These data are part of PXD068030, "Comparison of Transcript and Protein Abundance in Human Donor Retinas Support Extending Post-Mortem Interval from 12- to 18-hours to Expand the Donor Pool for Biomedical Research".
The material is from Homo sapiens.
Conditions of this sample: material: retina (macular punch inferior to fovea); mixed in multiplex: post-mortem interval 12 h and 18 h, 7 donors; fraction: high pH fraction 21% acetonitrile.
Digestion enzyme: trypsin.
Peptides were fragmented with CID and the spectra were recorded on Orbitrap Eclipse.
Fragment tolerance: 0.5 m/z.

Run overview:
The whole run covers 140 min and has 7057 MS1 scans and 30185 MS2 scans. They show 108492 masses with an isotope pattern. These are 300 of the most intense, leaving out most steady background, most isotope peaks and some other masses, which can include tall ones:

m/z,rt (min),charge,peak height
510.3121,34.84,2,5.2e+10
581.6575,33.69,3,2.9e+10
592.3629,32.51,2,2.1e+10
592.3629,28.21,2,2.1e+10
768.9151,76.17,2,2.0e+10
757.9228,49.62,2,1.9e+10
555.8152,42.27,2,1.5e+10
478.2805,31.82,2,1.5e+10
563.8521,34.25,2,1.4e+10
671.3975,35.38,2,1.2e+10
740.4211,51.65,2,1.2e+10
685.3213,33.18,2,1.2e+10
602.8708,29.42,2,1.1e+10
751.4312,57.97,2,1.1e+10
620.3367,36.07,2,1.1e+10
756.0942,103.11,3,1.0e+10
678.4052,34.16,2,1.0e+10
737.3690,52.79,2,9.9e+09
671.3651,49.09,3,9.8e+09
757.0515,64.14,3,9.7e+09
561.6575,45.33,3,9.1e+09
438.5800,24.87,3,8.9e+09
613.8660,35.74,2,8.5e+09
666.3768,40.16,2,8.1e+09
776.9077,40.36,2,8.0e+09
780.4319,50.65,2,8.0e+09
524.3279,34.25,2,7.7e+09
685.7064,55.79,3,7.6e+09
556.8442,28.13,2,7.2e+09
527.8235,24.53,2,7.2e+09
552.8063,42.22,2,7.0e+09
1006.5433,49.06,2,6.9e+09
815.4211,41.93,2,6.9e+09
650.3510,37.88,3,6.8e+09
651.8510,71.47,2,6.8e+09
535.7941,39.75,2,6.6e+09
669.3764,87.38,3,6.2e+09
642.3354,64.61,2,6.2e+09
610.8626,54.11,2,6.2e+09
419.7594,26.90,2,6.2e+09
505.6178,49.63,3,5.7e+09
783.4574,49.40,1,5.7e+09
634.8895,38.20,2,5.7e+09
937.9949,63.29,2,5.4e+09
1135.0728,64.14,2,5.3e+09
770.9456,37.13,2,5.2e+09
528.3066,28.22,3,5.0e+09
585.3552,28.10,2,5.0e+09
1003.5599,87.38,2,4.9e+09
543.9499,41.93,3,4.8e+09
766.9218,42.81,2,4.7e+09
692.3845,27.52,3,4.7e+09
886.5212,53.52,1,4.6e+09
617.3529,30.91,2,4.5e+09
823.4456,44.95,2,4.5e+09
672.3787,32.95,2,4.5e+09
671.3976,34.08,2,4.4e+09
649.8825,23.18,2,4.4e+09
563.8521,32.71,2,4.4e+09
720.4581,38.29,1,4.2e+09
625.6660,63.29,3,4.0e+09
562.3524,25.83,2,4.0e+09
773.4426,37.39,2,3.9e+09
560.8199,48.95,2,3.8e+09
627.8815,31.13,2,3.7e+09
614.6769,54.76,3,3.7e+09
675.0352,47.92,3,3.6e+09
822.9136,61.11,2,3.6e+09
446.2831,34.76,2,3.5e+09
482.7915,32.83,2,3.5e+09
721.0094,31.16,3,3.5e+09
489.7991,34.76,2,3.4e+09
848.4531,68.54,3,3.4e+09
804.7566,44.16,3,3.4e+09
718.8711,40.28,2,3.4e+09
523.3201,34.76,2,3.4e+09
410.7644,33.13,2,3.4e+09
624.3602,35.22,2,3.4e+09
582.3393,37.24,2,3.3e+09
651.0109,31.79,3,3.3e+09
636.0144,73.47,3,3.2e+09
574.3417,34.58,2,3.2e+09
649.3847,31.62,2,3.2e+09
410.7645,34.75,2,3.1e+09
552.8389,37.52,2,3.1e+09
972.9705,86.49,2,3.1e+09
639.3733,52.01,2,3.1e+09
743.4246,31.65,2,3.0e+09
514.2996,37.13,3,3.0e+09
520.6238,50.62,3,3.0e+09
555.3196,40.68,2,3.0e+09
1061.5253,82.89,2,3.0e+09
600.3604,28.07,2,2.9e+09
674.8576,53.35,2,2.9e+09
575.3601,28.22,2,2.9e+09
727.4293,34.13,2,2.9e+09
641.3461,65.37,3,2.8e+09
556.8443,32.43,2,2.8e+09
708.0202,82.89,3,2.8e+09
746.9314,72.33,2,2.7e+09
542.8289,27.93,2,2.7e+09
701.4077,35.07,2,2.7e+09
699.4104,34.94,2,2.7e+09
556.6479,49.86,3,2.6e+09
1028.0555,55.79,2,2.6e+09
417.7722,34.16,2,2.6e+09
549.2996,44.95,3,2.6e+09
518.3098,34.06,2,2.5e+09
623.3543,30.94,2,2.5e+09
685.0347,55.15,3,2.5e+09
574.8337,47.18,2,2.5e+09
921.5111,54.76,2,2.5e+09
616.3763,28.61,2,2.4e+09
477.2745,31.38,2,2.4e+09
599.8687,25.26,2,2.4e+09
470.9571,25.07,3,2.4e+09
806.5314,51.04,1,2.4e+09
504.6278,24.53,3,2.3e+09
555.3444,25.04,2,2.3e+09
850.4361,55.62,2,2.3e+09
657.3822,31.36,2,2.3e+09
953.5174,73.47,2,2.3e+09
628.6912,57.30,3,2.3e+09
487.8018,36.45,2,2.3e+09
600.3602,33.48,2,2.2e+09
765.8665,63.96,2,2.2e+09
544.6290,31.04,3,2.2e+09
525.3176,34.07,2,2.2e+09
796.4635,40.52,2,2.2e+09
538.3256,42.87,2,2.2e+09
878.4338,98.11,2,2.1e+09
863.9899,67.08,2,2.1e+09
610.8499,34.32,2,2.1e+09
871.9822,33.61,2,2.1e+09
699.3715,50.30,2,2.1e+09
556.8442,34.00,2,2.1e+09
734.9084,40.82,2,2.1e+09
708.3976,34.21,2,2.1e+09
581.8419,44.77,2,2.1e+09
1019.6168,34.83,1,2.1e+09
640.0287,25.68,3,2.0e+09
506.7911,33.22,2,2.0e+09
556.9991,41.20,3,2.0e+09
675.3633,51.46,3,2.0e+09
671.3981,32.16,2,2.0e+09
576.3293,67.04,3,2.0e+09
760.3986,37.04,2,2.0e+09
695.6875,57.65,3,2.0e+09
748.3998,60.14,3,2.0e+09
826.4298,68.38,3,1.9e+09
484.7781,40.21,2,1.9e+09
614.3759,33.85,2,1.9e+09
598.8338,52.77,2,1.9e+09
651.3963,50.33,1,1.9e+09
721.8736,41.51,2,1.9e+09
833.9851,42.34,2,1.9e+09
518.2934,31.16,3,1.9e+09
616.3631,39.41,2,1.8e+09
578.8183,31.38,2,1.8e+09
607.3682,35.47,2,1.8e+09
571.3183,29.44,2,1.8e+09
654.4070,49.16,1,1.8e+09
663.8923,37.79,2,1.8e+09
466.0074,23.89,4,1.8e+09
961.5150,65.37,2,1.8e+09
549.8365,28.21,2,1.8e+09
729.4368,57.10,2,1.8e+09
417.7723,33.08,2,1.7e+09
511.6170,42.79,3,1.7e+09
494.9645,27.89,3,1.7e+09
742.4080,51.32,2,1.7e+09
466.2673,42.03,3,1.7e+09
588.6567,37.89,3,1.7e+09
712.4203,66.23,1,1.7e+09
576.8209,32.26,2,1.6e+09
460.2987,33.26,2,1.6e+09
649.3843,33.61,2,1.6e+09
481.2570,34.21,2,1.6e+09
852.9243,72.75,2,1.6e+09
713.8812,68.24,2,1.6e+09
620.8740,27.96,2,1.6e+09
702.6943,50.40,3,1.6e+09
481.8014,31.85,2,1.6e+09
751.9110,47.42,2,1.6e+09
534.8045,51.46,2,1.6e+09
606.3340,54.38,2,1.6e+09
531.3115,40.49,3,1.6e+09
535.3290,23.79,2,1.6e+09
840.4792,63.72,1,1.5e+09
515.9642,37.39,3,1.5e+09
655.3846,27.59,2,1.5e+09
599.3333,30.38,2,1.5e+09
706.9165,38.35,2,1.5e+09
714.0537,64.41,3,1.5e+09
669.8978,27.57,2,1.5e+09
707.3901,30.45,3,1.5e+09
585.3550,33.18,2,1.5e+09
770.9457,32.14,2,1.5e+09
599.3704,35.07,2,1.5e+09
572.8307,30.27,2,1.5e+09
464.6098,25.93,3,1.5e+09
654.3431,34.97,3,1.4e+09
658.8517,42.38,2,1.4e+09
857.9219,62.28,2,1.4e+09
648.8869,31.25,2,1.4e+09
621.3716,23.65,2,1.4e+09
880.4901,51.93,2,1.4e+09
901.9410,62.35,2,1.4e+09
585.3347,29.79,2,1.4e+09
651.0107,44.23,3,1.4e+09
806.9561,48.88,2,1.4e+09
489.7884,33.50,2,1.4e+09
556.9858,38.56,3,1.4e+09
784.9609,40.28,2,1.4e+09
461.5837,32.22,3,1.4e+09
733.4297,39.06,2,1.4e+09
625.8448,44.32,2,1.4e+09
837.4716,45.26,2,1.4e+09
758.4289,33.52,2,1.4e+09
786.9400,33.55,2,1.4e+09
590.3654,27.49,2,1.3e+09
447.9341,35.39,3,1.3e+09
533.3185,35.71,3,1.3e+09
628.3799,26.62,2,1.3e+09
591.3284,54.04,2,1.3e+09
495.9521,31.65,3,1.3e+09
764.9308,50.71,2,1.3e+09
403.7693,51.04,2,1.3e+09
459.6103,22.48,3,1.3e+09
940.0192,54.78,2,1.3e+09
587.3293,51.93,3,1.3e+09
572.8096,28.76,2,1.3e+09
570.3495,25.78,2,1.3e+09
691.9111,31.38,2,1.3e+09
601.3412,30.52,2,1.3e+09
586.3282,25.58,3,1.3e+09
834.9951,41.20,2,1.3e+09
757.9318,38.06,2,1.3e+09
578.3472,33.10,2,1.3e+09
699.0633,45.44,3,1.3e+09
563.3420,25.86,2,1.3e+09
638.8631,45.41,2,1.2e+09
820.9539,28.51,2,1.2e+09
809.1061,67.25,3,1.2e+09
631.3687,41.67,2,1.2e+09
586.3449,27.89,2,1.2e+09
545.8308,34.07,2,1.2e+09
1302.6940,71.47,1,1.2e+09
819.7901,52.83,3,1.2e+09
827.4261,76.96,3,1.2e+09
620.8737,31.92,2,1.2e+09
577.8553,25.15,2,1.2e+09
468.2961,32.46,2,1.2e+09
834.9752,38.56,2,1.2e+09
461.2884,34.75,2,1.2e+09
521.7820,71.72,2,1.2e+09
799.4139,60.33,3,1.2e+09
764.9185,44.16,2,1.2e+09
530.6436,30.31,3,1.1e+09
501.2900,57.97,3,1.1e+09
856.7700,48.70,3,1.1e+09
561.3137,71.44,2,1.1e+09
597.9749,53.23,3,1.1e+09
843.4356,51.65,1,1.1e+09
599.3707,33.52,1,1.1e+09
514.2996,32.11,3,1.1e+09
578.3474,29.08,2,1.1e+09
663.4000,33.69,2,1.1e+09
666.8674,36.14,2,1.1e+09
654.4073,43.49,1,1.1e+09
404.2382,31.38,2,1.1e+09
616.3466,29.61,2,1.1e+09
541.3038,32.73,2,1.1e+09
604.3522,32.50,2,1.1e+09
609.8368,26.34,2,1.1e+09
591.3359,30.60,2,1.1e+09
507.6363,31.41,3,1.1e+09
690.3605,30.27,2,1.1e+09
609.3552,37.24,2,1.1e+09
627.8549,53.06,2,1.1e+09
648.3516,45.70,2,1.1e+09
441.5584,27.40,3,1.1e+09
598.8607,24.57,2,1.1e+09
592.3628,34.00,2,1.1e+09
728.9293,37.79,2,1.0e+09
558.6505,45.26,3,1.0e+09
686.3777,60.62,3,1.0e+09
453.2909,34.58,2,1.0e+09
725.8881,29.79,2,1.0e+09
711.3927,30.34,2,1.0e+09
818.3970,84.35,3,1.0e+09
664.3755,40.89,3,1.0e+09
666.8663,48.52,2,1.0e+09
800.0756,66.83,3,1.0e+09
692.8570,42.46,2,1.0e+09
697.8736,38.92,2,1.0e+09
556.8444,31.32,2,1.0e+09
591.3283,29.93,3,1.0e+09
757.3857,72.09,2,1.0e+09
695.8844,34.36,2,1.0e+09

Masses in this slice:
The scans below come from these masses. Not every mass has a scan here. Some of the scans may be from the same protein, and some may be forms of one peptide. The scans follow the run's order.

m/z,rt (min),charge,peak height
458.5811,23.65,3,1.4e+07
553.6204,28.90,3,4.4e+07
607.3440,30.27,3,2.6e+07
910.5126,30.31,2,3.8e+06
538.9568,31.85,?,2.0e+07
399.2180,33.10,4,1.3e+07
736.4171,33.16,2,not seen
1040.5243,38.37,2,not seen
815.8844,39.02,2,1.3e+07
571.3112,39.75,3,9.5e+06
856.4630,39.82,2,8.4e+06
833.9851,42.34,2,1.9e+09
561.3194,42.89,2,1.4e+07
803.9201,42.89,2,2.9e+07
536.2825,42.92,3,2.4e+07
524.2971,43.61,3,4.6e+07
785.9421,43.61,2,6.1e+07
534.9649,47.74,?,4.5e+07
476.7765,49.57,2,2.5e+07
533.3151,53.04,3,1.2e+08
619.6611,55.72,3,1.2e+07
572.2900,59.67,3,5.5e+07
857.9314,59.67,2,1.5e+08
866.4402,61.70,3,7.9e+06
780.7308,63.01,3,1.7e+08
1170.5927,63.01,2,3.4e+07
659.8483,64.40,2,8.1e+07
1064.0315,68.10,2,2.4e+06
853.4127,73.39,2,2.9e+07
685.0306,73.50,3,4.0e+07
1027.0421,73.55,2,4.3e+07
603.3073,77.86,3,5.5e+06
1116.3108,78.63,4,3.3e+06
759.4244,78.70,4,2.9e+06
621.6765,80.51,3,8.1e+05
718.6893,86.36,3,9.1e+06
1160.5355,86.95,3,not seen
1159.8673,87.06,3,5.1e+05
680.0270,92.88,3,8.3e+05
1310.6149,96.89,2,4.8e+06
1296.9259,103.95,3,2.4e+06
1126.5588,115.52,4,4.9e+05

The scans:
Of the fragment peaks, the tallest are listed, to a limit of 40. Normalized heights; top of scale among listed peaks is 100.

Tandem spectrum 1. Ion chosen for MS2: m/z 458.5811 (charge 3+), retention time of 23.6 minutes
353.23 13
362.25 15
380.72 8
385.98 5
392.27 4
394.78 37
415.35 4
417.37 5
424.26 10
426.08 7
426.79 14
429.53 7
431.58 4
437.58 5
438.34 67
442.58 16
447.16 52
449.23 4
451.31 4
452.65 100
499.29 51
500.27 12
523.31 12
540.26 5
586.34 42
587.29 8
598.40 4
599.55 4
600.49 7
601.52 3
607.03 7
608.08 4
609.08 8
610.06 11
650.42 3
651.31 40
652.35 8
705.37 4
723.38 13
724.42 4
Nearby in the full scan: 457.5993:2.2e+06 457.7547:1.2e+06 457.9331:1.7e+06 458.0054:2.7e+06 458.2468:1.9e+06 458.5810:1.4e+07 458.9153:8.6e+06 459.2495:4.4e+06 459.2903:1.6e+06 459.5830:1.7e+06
What each peak is: y6-H2O(2+) 353.23, y6(2+) 362.25, b1 392.27, b4(2+) 394.78, b5(2+) 438.34, p-H2O(3+) 452.65, y4 499.29, y4 13C 500.27, b2 523.31, y5 586.34, y5 13C 587.29, b8(2+) 600.49, b3 651.31, b3 13C 652.35, y6 723.38, y6 13C 724.42
Call: [TMTpro]-SMQHSPNLR (0.99)

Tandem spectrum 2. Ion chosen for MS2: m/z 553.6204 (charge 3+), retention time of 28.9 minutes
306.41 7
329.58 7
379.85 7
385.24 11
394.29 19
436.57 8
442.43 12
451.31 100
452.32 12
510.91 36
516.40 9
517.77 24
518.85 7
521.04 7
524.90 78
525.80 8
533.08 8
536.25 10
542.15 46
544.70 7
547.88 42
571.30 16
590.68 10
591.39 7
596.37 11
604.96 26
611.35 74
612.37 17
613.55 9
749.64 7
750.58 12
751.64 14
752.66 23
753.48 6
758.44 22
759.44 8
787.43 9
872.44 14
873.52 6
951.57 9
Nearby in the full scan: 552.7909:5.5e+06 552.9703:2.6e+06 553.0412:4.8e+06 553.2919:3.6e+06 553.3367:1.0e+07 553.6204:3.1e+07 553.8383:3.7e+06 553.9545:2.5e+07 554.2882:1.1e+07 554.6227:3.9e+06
What each peak is: y2(2+) 306.41, b3(2+) 329.58, y3(2+) 379.85, b4-H2O(2+) 385.24, b4(2+) 394.29, y4(2+) 436.57, b5-H2O(2+) 442.43, y1 451.31, y1 13C 452.32, b6(2+) 524.90, y6-NH3(2+) or y6-H2O(2+) 536.25, y6(2+) 544.70, p-H2O(3+) 547.88, b2 571.30, b7(2+) 604.96, y2 611.35, y2 13C 612.37, y3 758.44, y3 13C 759.44, b4 787.43, y4 872.44, y4 13C 873.52
Call: [TMTpro]-EHSENFC[Carbamidomethyl]K[TMTpro] (0.99)

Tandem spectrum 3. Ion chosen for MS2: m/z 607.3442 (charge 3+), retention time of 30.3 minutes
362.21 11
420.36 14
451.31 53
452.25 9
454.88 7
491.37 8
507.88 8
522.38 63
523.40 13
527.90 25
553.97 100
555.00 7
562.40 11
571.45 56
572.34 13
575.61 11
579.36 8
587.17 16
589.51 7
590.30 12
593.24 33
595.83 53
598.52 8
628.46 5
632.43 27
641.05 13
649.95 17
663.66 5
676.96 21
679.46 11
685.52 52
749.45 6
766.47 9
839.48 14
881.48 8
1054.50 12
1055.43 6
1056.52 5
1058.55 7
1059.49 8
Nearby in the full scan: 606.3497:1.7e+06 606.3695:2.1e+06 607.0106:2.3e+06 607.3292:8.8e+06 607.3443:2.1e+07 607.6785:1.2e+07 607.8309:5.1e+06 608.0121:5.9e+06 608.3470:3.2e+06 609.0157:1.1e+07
What each peak is: b1 362.21, b6(2+) 420.36, y1 451.31, y1 13C 452.25, y6(2+) 491.37, y2 522.38, y2 13C 523.40, b8(2+) 527.90, b9-H2O(2+) 562.40, b9(2+) 571.45, b10-H2O(2+) 641.05, b10(2+) 649.95, y3 679.46, b11(2+) 685.52, y4-NH3 749.45, y4 766.47, b6 839.48, b8 1054.50, b8 13C 1055.43
Call: [TMTpro]-GPPGPESQSR[Deamidated]AK[TMTpro] (0.90)

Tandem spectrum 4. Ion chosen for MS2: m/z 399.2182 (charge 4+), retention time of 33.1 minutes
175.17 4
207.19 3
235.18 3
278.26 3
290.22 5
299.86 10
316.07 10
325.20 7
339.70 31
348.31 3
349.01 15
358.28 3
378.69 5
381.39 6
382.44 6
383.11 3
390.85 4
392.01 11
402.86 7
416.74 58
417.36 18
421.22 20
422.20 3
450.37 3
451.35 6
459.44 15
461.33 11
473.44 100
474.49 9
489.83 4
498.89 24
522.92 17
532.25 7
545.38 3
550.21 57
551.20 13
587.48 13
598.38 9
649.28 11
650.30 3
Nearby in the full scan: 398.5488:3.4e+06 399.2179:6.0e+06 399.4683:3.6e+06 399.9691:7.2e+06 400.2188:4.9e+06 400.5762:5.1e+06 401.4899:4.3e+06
What each peak is: y1 175.17, y2 290.22, b3(2+) 299.86, b6(3+) or y5-H2O(2+) 316.07, y5(2+) 325.20, b4(2+) 348.31, b7(3+) 349.01, b8(3+) 392.01, b5(2+) 416.74, y3 421.22, y3 13C 422.20, y7(2+) 450.37, b2 461.33, b6(2+) 473.44, y8(2+) 498.89, b7(2+) 522.92, y4-H2O 532.25, y4 550.21, y4 13C 551.20, b8(2+) 587.48, b3 598.38, y5 649.28, y5 13C 650.30
Call: [TMTpro]-GVHPHIVEMDR (0.99)

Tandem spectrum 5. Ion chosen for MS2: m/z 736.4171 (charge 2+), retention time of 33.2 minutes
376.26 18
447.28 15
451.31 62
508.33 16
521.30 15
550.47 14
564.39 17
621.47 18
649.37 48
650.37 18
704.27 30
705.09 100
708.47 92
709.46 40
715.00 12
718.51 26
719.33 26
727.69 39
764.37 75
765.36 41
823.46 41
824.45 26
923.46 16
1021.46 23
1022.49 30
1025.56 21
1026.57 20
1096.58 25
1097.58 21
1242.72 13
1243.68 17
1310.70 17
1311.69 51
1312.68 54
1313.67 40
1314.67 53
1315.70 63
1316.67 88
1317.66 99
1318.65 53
What each peak is: b1 376.26, b2 447.28, y1 451.31, y2 564.39, b4 649.37, b4 13C 650.37, y4 708.47, y4 13C 709.46, p-H2O(2+) 727.69, b5 764.37, b5 13C 765.36, y5 823.46, y5 13C 824.45, b8 1021.46, y7 1025.56, y8 1096.58, y8 13C 1097.58
Call: [TMTpro]-AASDDGSLK[TMTpro] (0.99)

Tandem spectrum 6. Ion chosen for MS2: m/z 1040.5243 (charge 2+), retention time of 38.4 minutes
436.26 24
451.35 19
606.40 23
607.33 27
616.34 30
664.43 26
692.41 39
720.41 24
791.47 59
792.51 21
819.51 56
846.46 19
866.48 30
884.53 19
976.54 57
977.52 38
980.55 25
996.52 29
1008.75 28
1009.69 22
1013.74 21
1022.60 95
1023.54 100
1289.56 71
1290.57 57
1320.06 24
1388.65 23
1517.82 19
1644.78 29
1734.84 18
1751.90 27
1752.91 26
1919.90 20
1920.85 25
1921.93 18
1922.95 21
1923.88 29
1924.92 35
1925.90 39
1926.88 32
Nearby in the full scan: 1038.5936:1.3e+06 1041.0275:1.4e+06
What each peak is: b1 436.26, y6 616.34, a3 664.43, b3 692.41, b4 791.47, b4 13C 792.51, y8 846.46, y13 1289.56, y13 13C 1290.57, y14 1388.65, y16 1644.78, b14-NH3 1734.84, b14 1751.90, b14 13C 1752.91
Call: [TMTpro]-MQQVGGNSQTESSLPGR (0.90)

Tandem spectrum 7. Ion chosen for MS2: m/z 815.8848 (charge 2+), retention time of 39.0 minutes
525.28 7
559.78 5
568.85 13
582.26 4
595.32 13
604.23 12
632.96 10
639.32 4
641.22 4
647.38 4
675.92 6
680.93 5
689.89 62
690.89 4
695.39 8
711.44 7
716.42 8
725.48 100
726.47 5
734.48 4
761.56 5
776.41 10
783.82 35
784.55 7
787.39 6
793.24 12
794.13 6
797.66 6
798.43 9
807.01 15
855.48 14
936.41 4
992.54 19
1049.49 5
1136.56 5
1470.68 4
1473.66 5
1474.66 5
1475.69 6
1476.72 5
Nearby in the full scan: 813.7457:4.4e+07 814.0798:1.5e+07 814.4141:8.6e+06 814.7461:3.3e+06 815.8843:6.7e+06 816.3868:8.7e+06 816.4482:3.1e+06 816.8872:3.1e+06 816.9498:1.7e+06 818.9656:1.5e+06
What each peak is: b8(2+) 568.85, b9-H2O(2+) 595.32, b9(2+) 604.23, b10(2+) 632.96, y7 639.32, b11(2+) 689.89, b4 695.39, b12-H2O(2+) 716.42, b12(2+) 725.48, y8 776.41, p-H2O(2+) 807.01, b5 855.48, y9 936.41, b6 992.54, b8 1136.56
Call: [TMTpro]-GYGLC[Carbamidomethyl]HGSAGNAY (0.99)

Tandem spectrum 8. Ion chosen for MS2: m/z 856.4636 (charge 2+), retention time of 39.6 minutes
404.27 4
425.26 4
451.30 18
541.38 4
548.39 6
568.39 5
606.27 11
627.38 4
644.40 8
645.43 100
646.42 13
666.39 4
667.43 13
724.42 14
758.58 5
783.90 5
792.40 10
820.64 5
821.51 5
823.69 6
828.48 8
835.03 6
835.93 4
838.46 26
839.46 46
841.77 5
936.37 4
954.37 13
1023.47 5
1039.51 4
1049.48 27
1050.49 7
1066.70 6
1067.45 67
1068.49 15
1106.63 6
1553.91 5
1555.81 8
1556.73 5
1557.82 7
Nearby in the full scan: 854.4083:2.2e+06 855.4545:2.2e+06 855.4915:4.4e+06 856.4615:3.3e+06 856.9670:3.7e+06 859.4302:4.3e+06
What each peak is: y1 451.30, y2 548.39, b3 606.27, y3-H2O 627.38, y3 645.43, y3 13C 646.42, y4 758.58, b6-H2O 936.37, b6 954.37, a7 1039.51, b7-H2O 1049.48, b7 1067.45, b7 13C 1068.49, y7 1106.63
Call: [TMTpro]-DADSC[Carbamidomethyl]TIPPK[TMTpro] (0.99)

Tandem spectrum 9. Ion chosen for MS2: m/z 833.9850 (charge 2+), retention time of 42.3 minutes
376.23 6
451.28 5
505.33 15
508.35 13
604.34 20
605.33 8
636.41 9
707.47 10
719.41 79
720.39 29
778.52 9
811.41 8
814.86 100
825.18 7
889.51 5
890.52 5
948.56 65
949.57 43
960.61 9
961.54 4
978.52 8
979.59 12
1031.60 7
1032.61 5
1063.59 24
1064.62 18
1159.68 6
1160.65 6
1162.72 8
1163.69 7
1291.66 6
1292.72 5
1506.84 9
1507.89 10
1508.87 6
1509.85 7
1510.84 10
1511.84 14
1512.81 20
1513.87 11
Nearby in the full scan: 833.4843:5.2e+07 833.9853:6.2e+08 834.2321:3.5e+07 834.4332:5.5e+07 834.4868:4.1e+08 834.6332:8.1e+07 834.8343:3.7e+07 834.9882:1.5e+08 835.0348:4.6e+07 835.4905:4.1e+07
What each peak is: b1 376.23, y1 451.28, b2 505.33, y2 508.35, b3 604.34, b3 13C 605.33, y3 636.41, y4 707.47, b4 719.41, b4 13C 720.39, y5 778.52, p-H2O(2+) 825.18, b6 889.51, y7 948.56, y7 13C 949.57, b7 960.61, b7 13C 961.54, b8 1031.60, b8 13C 1032.61, y8 1063.59, y8 13C 1064.62, b9 1159.68, y9 1162.72, y10 1291.66, y10 13C 1292.72
Call: [TMTpro]-AEVN[Deamidated]GLAAQGK[TMTpro] (0.99)

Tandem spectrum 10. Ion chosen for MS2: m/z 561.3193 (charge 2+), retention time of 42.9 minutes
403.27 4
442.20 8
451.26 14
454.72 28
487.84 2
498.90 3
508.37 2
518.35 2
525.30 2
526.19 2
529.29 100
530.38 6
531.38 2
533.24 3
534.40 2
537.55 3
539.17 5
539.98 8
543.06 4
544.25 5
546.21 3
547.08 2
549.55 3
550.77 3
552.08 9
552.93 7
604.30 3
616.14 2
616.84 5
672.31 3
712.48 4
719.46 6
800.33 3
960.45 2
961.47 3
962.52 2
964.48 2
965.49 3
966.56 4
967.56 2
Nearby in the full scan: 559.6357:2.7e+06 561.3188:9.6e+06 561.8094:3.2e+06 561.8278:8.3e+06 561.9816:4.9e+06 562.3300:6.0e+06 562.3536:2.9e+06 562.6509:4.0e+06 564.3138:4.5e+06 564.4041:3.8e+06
What each peak is: y3 403.27, y4 518.35, p-H2O(2+) 552.08, b3 604.30, b4 719.46
Call: [TMTpro]-VTVDMPR (0.90)

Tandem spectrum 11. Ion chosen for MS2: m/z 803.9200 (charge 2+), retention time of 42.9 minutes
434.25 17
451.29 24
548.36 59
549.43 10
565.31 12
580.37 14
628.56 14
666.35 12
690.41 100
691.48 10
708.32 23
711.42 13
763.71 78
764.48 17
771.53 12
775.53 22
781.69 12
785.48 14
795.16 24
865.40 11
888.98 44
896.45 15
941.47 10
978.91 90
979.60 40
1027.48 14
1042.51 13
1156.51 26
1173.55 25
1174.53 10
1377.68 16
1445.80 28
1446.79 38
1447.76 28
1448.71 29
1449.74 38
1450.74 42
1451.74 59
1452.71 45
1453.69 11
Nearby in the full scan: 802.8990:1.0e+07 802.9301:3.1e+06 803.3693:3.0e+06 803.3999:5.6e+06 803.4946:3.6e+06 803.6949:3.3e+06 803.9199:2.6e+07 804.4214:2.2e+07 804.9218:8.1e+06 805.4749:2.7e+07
What each peak is: b1 434.25, y1 451.29, b2 565.31, y2 580.37, b3 666.35, y3 711.42, p-H2O(2+) 795.16, b5 896.45, y5 941.47, b6 1027.48, y6 1042.51, b7 1156.51, y7 1173.55, y7 13C 1174.53
Call: [TMTpro]-EMTETMEK[TMTpro] (0.90)

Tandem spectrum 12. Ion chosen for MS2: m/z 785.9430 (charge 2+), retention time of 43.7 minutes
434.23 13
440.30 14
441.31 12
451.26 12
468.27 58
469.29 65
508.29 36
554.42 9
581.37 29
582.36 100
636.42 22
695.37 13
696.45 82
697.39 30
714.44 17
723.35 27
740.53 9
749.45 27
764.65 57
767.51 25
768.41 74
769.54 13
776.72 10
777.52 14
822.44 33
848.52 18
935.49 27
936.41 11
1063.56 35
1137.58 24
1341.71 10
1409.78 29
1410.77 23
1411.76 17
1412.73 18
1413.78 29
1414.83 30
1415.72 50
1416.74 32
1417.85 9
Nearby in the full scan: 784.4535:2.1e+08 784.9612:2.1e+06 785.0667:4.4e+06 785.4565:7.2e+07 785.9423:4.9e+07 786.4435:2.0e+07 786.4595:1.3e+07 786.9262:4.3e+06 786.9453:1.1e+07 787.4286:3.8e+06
What each peak is: b1 434.23, y1 451.26, y2 508.29, y3 636.42, a3 695.37, b3 723.35, y4 749.45, b4 822.44, y5 848.52, b5 935.49, b5 13C 936.41, b6 1063.56, y7 1137.58
Call: [TMTpro]-EC[Carbamidomethyl]EVLQGK[TMTpro] (0.99)

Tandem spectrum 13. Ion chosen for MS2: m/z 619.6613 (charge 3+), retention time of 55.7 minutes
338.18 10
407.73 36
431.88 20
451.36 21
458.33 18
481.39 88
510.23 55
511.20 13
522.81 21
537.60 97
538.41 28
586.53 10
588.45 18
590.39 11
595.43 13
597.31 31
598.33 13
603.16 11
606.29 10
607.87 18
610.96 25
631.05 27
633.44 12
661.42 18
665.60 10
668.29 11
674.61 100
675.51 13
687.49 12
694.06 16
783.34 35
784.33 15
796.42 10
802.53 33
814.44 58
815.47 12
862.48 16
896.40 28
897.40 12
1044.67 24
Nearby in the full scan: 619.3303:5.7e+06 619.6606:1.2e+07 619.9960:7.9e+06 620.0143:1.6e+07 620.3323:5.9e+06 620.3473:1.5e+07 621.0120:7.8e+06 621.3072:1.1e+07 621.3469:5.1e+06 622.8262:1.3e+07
What each peak is: y2 338.18, b8(2+) 481.39, y4 510.23, y4 13C 511.20, b9(2+) 537.60, b10-H2O(2+) 586.53, b3 590.39, b10(2+) 595.43, y5 597.31, y5 13C 598.33, b11(2+) 631.05, a4 633.44, b4 661.42, b12-H2O(2+) 665.60, y6 668.29, b12(2+) 674.61, b13-H2O(2+) 694.06, y7 783.34, y7 13C 784.33, b7 862.48, y8 896.40, y8 13C 897.40
Call: [TMTpro]-TALASGGVLDASGDYR (0.99)

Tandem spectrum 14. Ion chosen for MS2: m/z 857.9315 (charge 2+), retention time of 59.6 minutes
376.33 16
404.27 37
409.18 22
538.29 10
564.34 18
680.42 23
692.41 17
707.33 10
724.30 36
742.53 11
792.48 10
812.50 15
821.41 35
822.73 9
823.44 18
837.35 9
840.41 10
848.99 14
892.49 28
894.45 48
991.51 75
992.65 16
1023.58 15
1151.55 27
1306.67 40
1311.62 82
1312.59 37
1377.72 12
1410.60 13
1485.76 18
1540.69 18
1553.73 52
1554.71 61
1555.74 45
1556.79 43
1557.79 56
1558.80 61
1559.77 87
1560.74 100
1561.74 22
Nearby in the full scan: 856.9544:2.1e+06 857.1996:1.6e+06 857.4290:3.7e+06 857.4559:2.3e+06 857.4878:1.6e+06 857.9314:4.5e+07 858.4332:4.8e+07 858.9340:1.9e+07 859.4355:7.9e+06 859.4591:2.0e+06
What each peak is: a1 376.33, b1 404.27, y3 409.18, y4 538.29, b2 564.34, b3 692.41, y5-NH3 707.33, y5 724.30, b4 821.41, y6 823.44, p-H2O(2+) 848.99, b5 892.49, y7 894.45, b6 991.51, b6 13C 992.65, y8 1023.58, y9 1151.55, b8 1306.67, y10 1311.62, y10 13C 1312.59, b9 1377.72, b10 1540.69
Call: [TMTpro]-VC[Carbamidomethyl]QEAVWEAYR (0.99)

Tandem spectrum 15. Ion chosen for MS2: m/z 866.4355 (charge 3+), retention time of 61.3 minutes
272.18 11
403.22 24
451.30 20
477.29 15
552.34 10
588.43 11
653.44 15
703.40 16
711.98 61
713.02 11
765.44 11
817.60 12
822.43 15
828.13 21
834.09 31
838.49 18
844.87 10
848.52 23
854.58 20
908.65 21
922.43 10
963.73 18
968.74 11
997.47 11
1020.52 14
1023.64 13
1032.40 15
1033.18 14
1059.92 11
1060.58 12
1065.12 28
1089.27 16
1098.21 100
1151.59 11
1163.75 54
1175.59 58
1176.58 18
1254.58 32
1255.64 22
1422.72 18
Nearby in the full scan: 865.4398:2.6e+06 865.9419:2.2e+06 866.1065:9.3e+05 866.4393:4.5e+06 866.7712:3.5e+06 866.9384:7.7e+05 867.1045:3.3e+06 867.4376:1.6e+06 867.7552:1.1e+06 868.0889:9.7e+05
What each peak is: y2 272.18, y3 403.22, a2 477.29, b10(2+) 588.43, y13(2+) 711.98, y16(2+) 838.49, b15(2+) 854.58, b7 922.43, b19-H2O(2+) 1032.40, b20-H2O(2+) 1089.27, b20(2+) 1098.21, b21(2+) 1163.75, b10 1175.59, b10 13C 1176.58, b11-H2O 1254.58, b11-H2O 13C 1255.64, y13 1422.72
Call: [TMTpro]-AESSAGDGPVPYSQGSSSLIMPR (0.60)

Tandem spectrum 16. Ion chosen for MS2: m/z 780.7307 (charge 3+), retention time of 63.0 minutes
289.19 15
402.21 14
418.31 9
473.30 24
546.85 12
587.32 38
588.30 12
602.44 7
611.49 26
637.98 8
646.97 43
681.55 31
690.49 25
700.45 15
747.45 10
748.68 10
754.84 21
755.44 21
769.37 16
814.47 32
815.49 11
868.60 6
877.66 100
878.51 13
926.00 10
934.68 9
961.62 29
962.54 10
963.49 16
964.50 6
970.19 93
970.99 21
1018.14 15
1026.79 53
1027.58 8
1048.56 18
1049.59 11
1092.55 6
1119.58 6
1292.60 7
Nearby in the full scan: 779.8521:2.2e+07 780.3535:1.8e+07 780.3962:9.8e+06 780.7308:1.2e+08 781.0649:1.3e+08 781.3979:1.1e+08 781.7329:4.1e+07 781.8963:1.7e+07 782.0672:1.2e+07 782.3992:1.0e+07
What each peak is: y2 289.19, y3 402.21, b1 418.31, y4 473.30, b8(2+) 546.85, y5 587.32, y5 13C 588.30, b9(2+) 611.49, b10-H2O(2+) 637.98, b10(2+) 646.97, b11-H2O(2+) 681.55, b11(2+) 690.49, y6 700.45, b5 747.45, b12-H2O(2+) 754.84, y7 814.47, y7 13C 815.49, b14-H2O(2+) 868.60, b14(2+) 877.66, b15(2+) 934.68, y8 961.62, y8 13C 962.54, b7 963.49, b7 13C 964.50, b16(2+) 970.19, b17(2+) 1026.79, y9 1048.56, y9 13C 1049.59, b8 1092.55, y10 1119.58, b10 1292.60
Call: [TMTpro]-LSGGQSEEEASFNLNAINR (0.99)

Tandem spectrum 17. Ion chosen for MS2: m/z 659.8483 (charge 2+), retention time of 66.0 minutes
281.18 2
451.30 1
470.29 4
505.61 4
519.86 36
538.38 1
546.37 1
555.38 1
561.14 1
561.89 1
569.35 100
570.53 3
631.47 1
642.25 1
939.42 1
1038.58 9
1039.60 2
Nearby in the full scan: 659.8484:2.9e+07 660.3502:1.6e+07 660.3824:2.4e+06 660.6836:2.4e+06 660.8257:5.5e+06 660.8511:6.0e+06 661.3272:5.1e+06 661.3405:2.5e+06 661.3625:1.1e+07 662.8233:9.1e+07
What each peak is: no ion series assigned
Call: unknown

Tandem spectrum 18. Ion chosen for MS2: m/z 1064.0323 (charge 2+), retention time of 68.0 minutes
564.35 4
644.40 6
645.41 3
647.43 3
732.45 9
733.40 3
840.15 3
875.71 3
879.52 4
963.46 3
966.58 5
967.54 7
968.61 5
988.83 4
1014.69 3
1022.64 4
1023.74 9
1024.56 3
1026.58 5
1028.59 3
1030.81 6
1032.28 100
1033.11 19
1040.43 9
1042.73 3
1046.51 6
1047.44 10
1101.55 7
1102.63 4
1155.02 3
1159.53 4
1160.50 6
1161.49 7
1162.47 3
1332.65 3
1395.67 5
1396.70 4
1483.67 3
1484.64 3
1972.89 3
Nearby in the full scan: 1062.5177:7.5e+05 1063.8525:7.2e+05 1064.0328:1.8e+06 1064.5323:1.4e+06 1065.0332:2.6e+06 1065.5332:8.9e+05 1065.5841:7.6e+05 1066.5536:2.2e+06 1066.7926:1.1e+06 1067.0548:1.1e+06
What each peak is: y5 644.40, y5 13C 645.41, b4 732.45, b4 13C 733.40, b5 879.52, b6 1026.58, y9 1101.55, y9 13C 1102.63, y11 1395.67, y11 13C 1396.70, b10 1483.67, b10 13C 1484.64
Call: [TMTpro]-AIQDM[Oxidation]FPNMDQEVIR (0.90)

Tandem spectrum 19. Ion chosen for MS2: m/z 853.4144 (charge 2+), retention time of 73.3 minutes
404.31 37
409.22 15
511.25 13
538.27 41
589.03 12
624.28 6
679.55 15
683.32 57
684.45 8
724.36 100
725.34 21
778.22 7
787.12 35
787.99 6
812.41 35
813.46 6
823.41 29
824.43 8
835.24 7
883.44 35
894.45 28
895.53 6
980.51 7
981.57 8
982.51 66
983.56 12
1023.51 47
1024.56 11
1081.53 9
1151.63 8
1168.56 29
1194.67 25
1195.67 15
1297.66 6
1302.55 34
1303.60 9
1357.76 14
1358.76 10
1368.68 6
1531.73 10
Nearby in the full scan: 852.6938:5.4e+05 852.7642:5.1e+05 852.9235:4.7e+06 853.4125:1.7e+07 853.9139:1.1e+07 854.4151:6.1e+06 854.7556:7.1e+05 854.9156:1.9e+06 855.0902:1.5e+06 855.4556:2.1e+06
Relative to scan 14, this peptide measures about 9.03 Da lighter. Recurring here: that scan's b1, y3, y4, y5, y6, y7 and y8. Moved by the same mass: scan 14's b3 to 683.32, b4 to 812.41, b5 to 883.44, b6 to 982.51, b8 to 1297.66.
What each peak is: b1 404.31, y3 409.22, y4 538.27, b3 683.32, b3 13C 684.45, y5 724.36, y5 13C 725.34, b4 812.41, b4 13C 813.46, y6 823.41, y6 13C 824.43, b5 883.44, y7 894.45, y7 13C 895.53, b6 982.51, b6 13C 983.56, y8 1023.51, y8 13C 1024.56, b7 1168.56, b8 1297.66, y10 1302.55, y10 13C 1303.60, b9 1368.68, b10 1531.73
Call: [TMTpro]-VC[Trioxidation]QEAVWEAYR (0.90)

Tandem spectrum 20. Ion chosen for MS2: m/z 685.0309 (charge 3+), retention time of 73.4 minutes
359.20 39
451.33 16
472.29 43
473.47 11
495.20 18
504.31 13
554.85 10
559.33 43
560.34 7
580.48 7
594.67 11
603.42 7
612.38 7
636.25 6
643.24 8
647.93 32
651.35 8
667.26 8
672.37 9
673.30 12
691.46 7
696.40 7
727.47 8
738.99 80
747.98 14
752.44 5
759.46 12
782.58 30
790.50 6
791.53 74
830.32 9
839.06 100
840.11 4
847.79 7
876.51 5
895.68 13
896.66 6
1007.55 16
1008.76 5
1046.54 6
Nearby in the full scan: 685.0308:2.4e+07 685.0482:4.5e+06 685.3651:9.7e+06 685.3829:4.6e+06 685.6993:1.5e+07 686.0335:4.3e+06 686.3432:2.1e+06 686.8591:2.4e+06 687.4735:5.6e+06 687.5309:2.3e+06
What each peak is: y3 359.20, y4 472.29, b6(2+) 504.31, b7(2+) 554.85, y5 559.33, y5 13C 560.34, y11(2+) 580.48, b8-H2O(2+) 603.42, b8(2+) 612.38, b9(2+) 647.93, y6 672.37, b10(2+) 691.46, b3 696.40, b11-H2O(2+) 738.99, b11(2+) 747.98, y7 759.46, b12-H2O(2+) 782.58, b12(2+) 791.53, b13-H2O(2+) 839.06, b5-H2O 876.51, b6 1007.55, y10 1046.54
Call: [TMTpro]-EFDPTITDASLSLPSR (0.99)

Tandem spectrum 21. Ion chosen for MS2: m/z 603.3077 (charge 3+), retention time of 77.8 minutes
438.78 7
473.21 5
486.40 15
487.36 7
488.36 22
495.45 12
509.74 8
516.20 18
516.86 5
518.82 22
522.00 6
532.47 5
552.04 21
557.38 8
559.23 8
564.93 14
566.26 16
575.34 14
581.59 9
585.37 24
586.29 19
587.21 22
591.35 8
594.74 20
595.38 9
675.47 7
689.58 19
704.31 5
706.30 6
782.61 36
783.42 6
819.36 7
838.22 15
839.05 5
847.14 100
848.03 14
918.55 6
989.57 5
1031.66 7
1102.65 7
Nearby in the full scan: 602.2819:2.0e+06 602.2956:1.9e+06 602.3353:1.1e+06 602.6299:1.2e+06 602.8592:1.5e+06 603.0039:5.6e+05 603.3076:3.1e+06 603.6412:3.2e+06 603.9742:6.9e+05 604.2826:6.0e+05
What each peak is: b2-H2O 473.21, b7-H2O(2+) 486.40, b7(2+) 495.45, b8(2+) 552.04, b4 675.47, b10(2+) 689.58, y6 706.30, b12(2+) 782.61, y7 819.36, b13(2+) 847.14, b7 989.57, b8 1102.65
Call: [TMTpro]-DAAINSLLQM[Oxidation]GEEP (0.60)

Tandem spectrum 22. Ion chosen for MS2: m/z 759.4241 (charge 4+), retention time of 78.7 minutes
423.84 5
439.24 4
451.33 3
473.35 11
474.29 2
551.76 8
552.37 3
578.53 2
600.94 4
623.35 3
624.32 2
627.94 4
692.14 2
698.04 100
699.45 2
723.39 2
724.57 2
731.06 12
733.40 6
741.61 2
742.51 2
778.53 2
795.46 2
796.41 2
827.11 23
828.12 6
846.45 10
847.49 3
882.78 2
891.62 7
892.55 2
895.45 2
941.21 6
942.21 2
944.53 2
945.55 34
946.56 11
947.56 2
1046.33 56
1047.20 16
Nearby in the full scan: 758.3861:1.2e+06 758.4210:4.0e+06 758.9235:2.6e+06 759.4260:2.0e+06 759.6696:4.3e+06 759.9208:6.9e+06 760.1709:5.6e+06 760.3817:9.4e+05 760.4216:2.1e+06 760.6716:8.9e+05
What each peak is: y1 451.33, y12(3+) 551.76, y7(2+) 552.37, y8(2+) 600.94, y16(3+) 698.04, y17(3+) 731.06, y12(2+) 827.11, y13(2+) 891.62, y14(2+) 941.21, b6 944.53, y16(2+) 1046.33
Call: [TMTpro]-QQNGIVPIVEPEILPDGDHDLK[TMTpro] (0.85)

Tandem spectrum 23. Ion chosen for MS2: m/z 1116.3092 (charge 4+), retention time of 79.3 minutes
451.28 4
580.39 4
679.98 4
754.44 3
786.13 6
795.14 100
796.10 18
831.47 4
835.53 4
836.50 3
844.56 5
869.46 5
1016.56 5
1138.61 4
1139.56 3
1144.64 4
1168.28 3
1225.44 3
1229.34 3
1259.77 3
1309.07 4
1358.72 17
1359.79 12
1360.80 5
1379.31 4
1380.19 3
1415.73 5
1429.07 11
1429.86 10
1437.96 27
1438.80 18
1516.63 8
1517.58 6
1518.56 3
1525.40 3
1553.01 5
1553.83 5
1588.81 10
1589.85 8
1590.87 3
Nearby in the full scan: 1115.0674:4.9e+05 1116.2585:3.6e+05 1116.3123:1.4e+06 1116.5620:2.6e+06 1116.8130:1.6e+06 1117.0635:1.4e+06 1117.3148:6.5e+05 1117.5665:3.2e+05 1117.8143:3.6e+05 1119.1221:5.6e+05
What each peak is: y1 451.28, y2 580.39, y4 754.44, y12(2+) 795.14, b5 831.47, y13(2+) 844.56, y5 869.46, b7 1016.56, b9 1144.64, y19(2+) 1168.28, b22(2+) 1229.34, b10 1259.77, b23(2+) 1309.07, b11 1358.72, b11 13C 1359.79, b25-H2O(2+) 1379.31, b12 1415.73, b26-H2O(2+) or b26-NH3(2+) 1429.07, b26(2+) 1437.96, y27(2+) 1553.01, y12 1588.81, y12 13C 1589.85
Call: [TMTpro]-IVEGQGQGADVGPSADEVNNNTC[Carbamidomethyl]SAVPPEGLLLDSSEK[TMTpro] (0.90)

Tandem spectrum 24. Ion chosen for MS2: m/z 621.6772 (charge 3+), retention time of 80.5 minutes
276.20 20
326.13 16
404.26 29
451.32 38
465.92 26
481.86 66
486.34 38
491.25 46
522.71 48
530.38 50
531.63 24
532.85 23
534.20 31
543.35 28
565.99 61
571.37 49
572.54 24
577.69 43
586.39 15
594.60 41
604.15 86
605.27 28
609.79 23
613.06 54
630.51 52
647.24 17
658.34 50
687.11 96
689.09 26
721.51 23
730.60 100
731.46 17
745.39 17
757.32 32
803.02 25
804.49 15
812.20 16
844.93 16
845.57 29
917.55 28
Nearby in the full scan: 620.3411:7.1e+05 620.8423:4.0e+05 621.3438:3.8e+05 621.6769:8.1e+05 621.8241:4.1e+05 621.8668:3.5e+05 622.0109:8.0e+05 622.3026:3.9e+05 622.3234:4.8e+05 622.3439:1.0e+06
What each peak is: y2 276.20, y3 404.26, b6(2+) 465.92, y4 491.25, b7(2+) 530.38, b8(2+) 565.99, y5-H2O 586.39, y5 604.15, y5 13C 605.27, b9(2+) 630.51, b10(2+) 687.11, b11-H2O(2+) 721.51, b11(2+) 730.60, y7 804.49, b13(2+) 844.93
Call: [TMTpro]-INVAEVEAELSQTR (0.90)

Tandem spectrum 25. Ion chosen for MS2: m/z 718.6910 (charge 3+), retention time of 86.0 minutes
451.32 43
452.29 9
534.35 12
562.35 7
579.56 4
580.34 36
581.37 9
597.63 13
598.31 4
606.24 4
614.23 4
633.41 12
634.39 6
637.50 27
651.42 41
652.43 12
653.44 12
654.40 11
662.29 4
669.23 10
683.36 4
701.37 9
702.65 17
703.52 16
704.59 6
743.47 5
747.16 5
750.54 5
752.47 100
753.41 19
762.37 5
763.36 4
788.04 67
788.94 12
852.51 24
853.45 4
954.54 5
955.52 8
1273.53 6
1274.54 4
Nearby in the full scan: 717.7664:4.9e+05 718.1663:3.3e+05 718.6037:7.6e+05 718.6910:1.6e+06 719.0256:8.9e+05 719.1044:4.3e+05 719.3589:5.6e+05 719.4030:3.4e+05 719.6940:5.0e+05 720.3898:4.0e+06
What each peak is: y1 451.32, y2-H2O 562.35, y2 580.34, y2 13C 581.37, y3-H2O 633.41, b8(2+) 637.50, y3 651.42, y3 13C 652.43, y9(2+) 701.37, b9(2+) 702.65, b10-H2O(2+) 743.47, y4 750.54, b10(2+) 752.47, b11(2+) 788.04, b12(2+) 852.51, b8 1273.53, b8 13C 1274.54
Call: [TMTpro]-FN[Deamidated]ADEFEDMVAEK[TMTpro] (0.95)

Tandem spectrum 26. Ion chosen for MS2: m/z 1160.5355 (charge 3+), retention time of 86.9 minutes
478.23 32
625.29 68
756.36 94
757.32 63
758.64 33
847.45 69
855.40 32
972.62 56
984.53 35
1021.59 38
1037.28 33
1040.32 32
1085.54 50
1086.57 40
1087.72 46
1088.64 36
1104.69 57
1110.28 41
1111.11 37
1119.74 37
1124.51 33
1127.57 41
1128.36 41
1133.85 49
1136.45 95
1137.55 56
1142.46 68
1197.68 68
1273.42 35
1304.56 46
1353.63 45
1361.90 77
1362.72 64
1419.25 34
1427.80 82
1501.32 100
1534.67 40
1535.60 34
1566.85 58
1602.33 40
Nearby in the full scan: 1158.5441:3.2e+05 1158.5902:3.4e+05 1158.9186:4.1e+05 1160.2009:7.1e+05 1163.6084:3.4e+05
What each peak is: y4 478.23, y5 625.29, y6 756.36, b5 847.45, y7 855.40, y8 984.53, b7 1021.59, y17(2+) 1037.28, b17(2+) 1040.32, y9 1085.54, y9 13C 1086.57, b18(2+) 1104.69, b8 1136.45, b8 13C 1137.55, b19(2+) 1197.68, y22(2+) 1273.42, b10 1304.56, b22(2+) 1361.90, b23(2+) 1427.80, b24(2+) 1501.32, b12 1534.67, b12 13C 1535.60, b25(2+) 1566.85, b26(2+) 1602.33
Call: [TMTpro]-GEDLQSSDPATESTQN[Deamidated]NQWTEVMFMATR picked at isotope +1 (0.35); or [TMTpro]-GEDLQSSDPATESTQNN[Deamidated]QWTEVMFMATR picked at isotope +1 (0.35); or [TMTpro]-GEDLQSSDPATESTQ[Deamidated]NNQWTEVMFMATR picked at isotope +1 (0.10)

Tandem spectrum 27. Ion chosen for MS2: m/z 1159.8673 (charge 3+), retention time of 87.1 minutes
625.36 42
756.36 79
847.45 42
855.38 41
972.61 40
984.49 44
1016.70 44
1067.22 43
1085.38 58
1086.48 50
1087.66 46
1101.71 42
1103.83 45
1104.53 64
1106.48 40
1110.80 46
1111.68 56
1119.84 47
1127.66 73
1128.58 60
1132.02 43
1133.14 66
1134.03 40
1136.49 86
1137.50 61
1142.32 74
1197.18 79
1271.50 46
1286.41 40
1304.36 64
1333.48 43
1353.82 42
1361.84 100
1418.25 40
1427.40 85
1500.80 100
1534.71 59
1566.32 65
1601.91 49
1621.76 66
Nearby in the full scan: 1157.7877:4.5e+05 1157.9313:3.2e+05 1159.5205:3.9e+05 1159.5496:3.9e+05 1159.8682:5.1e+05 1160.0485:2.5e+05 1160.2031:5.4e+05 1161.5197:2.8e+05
What each peak is: y5 625.36, y6 756.36, b5 847.45, y7 855.38, y16(2+) 972.61, y8 984.49, y9 1085.38, y9 13C 1086.48, b18(2+) 1103.83, b8 1136.49, b8 13C 1137.50, b19(2+) 1197.18, y10 1271.50, b22(2+) 1361.84, b23-H2O(2+) 1418.25, b23(2+) 1427.40, b24(2+) 1500.80, b12 1534.71, b25(2+) 1566.32, b26(2+) 1601.91, b13 1621.76
Call: [TMTpro]-GEDLQSSDPATESTQNNQWTEVMFMATR (0.90)

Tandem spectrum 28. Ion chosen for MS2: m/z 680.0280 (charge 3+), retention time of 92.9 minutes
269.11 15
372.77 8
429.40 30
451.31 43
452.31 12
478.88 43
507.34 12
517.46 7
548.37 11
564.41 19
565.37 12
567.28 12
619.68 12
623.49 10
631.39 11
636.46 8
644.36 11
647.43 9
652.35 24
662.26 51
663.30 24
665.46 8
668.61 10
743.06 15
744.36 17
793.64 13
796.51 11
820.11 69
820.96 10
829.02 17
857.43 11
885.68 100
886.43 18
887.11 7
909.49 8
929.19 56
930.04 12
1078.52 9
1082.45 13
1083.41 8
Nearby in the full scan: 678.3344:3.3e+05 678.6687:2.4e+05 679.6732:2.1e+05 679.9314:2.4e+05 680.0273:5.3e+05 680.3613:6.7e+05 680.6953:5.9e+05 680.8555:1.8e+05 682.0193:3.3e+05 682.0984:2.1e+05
What each peak is: y2 269.11, b5(2+) 429.40, b6(2+) 478.88, b3 631.39, b11(2+) 743.06, b4 744.36, b12(2+) 793.64, b13-H2O(2+) 820.11, b13(2+) 829.02, b5 857.43, b14(2+) 885.68, b15(2+) 929.19, y10 1082.45, y10 13C 1083.41
Call: [TMTpro]-NPDILVGENDLTALSY (0.90)

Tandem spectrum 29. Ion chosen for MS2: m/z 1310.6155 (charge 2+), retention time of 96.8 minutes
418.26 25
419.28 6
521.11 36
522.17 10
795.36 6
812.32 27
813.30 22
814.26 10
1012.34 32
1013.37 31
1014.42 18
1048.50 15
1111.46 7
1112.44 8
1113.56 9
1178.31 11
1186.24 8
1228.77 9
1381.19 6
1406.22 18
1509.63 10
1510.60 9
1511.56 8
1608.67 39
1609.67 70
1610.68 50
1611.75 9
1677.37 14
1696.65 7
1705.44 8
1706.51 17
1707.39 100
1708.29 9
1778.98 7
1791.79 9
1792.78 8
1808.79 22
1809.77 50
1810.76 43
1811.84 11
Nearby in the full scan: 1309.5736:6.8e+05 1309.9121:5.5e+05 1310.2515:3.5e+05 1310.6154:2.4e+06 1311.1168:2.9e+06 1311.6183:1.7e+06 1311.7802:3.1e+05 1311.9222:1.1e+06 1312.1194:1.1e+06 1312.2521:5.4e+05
What each peak is: b1 418.26, b1 13C 419.28, y6-NH3 795.36, y6 812.32, y8 1012.34, y9 1111.46, b10 1509.63, b10 13C 1510.60, b11 1608.67, b13-NH3 1791.79, b13-NH3 13C 1792.78, b13 1808.79
Call: [TMTpro]-IPDTGEYQDWVSIC[Carbamidomethyl]QQETF (0.60)

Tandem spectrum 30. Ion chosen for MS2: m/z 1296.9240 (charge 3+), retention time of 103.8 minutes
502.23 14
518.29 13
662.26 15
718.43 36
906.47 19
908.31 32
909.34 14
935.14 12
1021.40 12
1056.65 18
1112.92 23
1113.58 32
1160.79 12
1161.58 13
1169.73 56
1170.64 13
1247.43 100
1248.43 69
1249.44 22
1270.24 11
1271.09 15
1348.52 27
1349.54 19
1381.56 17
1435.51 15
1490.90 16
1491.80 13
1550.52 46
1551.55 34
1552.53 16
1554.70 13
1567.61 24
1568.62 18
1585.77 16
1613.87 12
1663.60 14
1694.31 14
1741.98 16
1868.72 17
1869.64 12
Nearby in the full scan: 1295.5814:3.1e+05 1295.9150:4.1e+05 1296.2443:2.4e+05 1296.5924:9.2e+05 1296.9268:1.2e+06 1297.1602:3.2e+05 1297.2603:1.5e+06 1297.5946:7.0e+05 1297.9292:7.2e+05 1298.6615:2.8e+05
What each peak is: y4 502.23, b2 518.29, y5 662.26, b4 718.43, b6 906.47, y7 908.31, y7 13C 909.34, y8 1021.40, b17(2+) 1056.65, b18(2+) 1112.92, y20(2+) or b19-H2O(2+) 1160.79, b19(2+) 1169.73, y10 1247.43, y10 13C 1248.43, y11 1348.52, y11 13C 1349.54, b11 1381.56, y12 1435.51, b25(2+) 1490.90, y13 1550.52, y13 13C 1551.55, b12 1567.61, b12 13C 1568.62, y28(2+) 1585.77, b27(2+) 1613.87, y14 1663.60, b15 1868.72, b15 13C 1869.64
Call: [TMTpro]-NVSIGMGSSDEWSDVQDIIDSTPELDMC[Carbamidomethyl]PETR picked at isotope +1 (0.85)

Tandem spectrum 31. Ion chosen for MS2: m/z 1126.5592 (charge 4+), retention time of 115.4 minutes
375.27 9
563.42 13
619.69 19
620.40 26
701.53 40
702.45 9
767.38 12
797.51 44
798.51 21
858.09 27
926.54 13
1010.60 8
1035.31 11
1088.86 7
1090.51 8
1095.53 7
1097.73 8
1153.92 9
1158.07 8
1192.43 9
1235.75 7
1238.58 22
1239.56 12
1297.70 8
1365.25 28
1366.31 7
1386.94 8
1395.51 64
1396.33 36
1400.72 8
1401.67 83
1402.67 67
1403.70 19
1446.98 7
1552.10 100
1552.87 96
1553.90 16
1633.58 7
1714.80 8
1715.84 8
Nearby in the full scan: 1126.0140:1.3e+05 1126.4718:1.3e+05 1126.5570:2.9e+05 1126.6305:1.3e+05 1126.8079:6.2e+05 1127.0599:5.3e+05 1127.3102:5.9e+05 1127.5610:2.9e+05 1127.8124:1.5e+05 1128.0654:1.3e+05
What each peak is: y3 375.27, b7(2+) 563.42, b3 620.40, b9(2+) 701.53, b4 767.38, y7 797.51, y7 13C 798.51, b12(2+) 858.09, y8 926.54, b6 1010.60, y10-NH3 1095.53, b8 1238.58, b8 13C 1239.56, y12 1297.70, y26(2+) 1395.51, b9 1401.67, b9 13C 1402.67, y29(2+) 1552.10, y30(2+) 1633.58, b12 1714.80, b12 13C 1715.84
Call: [TMTpro]-SDLFQDDLYPDTPGPEPALEADEWLSGQDAEPVLISLR (0.90)

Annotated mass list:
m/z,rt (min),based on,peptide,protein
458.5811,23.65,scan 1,[TMTpro]-SMQHSPNLR,NEBL (or a close relative)
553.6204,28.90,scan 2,[TMTpro]-EHSENFC[Carbamidomethyl]K[TMTpro],CDC42BPB
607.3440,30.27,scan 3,[TMTpro]-GPPGPESQSR[Deamidated]AK[TMTpro],NCOA5
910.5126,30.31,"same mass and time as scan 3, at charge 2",[TMTpro]-GPPGPESQSR[Deamidated]AK[TMTpro],NCOA5
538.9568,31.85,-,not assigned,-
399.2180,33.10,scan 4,[TMTpro]-GVHPHIVEMDR,NEBL (or a close relative)
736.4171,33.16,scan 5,[TMTpro]-AASDDGSLK[TMTpro],MYO18A
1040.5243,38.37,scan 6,[TMTpro]-MQQVGGNSQTESSLPGR,MAPK8IP3
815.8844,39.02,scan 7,[TMTpro]-GYGLC[Carbamidomethyl]HGSAGNAY,LANCL1
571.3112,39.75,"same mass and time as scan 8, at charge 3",[TMTpro]-DADSC[Carbamidomethyl]TIPPK[TMTpro],MYO5A
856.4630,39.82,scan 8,[TMTpro]-DADSC[Carbamidomethyl]TIPPK[TMTpro],MYO5A
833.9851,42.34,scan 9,[TMTpro]-AEVN[Deamidated]GLAAQGK[TMTpro],ALDOC
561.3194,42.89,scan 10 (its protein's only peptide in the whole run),[TMTpro]-VTVDMPR,LRP2 (rests on one peptide)
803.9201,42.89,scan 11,[TMTpro]-EMTETMEK[TMTpro],MYO5A
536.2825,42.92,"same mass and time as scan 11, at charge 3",[TMTpro]-EMTETMEK[TMTpro],MYO5A
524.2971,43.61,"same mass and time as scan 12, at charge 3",[TMTpro]-EC[Carbamidomethyl]EVLQGK[TMTpro],IMPG1
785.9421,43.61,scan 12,[TMTpro]-EC[Carbamidomethyl]EVLQGK[TMTpro],IMPG1
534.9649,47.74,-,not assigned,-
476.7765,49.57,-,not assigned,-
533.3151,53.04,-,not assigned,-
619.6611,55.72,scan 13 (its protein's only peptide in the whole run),[TMTpro]-TALASGGVLDASGDYR,B4GAT1 (rests on one peptide)
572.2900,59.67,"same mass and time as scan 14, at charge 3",[TMTpro]-VC[Carbamidomethyl]QEAVWEAYR,IMPG1
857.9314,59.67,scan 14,[TMTpro]-VC[Carbamidomethyl]QEAVWEAYR,IMPG1
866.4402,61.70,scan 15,[TMTpro]-AESSAGDGPVPYSQGSSSLIMPR (uncertain),"TANC1, if the peptide is right"
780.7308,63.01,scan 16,[TMTpro]-LSGGQSEEEASFNLNAINR,ALDOC
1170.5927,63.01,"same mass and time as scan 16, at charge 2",[TMTpro]-LSGGQSEEEASFNLNAINR,ALDOC
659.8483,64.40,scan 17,not assigned,-
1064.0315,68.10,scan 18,[TMTpro]-AIQDM[Oxidation]FPNMDQEVIR,TOLLIP
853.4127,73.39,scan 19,[TMTpro]-VC[Trioxidation]QEAVWEAYR,IMPG1
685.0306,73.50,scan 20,[TMTpro]-EFDPTITDASLSLPSR,CALD1
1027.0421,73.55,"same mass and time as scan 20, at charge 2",[TMTpro]-EFDPTITDASLSLPSR,CALD1
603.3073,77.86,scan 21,[TMTpro]-DAAINSLLQM[Oxidation]GEEP (uncertain),"TOLLIP, if the peptide is right"
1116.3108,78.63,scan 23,[TMTpro]-IVEGQGQGADVGPSADEVNNNTC[Carbamidomethyl]SAVPPEGLLLDSSEK[TMTpro],KIF1A
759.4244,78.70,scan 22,[TMTpro]-QQNGIVPIVEPEILPDGDHDLK[TMTpro],ALDOC (or a close relative)
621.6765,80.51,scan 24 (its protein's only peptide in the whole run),[TMTpro]-INVAEVEAELSQTR,ZBTB37 (rests on one peptide)
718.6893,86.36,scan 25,[TMTpro]-FN[Deamidated]ADEFEDMVAEK[TMTpro],RPL10
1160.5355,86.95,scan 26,[TMTpro]-GEDLQSSDPATESTQN[Deamidated]NQWTEVMFMATR picked at isotope +1 (uncertain),PATL1
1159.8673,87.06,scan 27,[TMTpro]-GEDLQSSDPATESTQNNQWTEVMFMATR,PATL1
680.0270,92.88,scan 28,[TMTpro]-NPDILVGENDLTALSY,MYO5A (or a close relative)
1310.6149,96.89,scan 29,[TMTpro]-IPDTGEYQDWVSIC[Carbamidomethyl]QQETF (uncertain),"IMPG1, if the peptide is right"
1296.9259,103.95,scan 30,[TMTpro]-NVSIGMGSSDEWSDVQDIIDSTPELDMC[Carbamidomethyl]PETR picked at isotope +1,MAPK8IP3
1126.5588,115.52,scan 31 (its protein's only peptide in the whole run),[TMTpro]-SDLFQDDLYPDTPGPEPALEADEWLSGQDAEPVLISLR,CORO6 (rests on one peptide)

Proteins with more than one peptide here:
- Scans 1 and 4: 2 peptides of Isoform 2 of Nebulette (NEBL, O76041-2). These scans cover residues 160-170 and 205-213 of its 270 residues. Each could also come from a close relative.
- Scans 6 and 30: 2 peptides of C-Jun-amino-terminal kinase-interacting protein 3 (MAPK8IP3, Q9UPT6). These scans cover residues 184-200 and 327-358 of its 1336 residues.
- Scans 8, 11 and 28: 3 peptides of Unconventional myosin-Va (MYO5A, Q9Y4I1). These scans cover residues 64-79, 344-353 and 1051-1058 of its 1855 residues. 1 of the peptides could also come from a close relative.
- Scans 9, 16 and 22: 3 peptides of Fructose-bisphosphate aldolase C (ALDOC, P09972). These scans cover residues 179-200, 271-289 and 332-342 of its 364 residues. 1 of the peptides could also come from a close relative.
- Scans 12, 14 and 19: 2 peptides of Interphotoreceptor matrix proteoglycan 1 (IMPG1, Q17R60). These scans cover residues 101-111 and 736-743 of its 797 residues. Scan 29 may belong here too.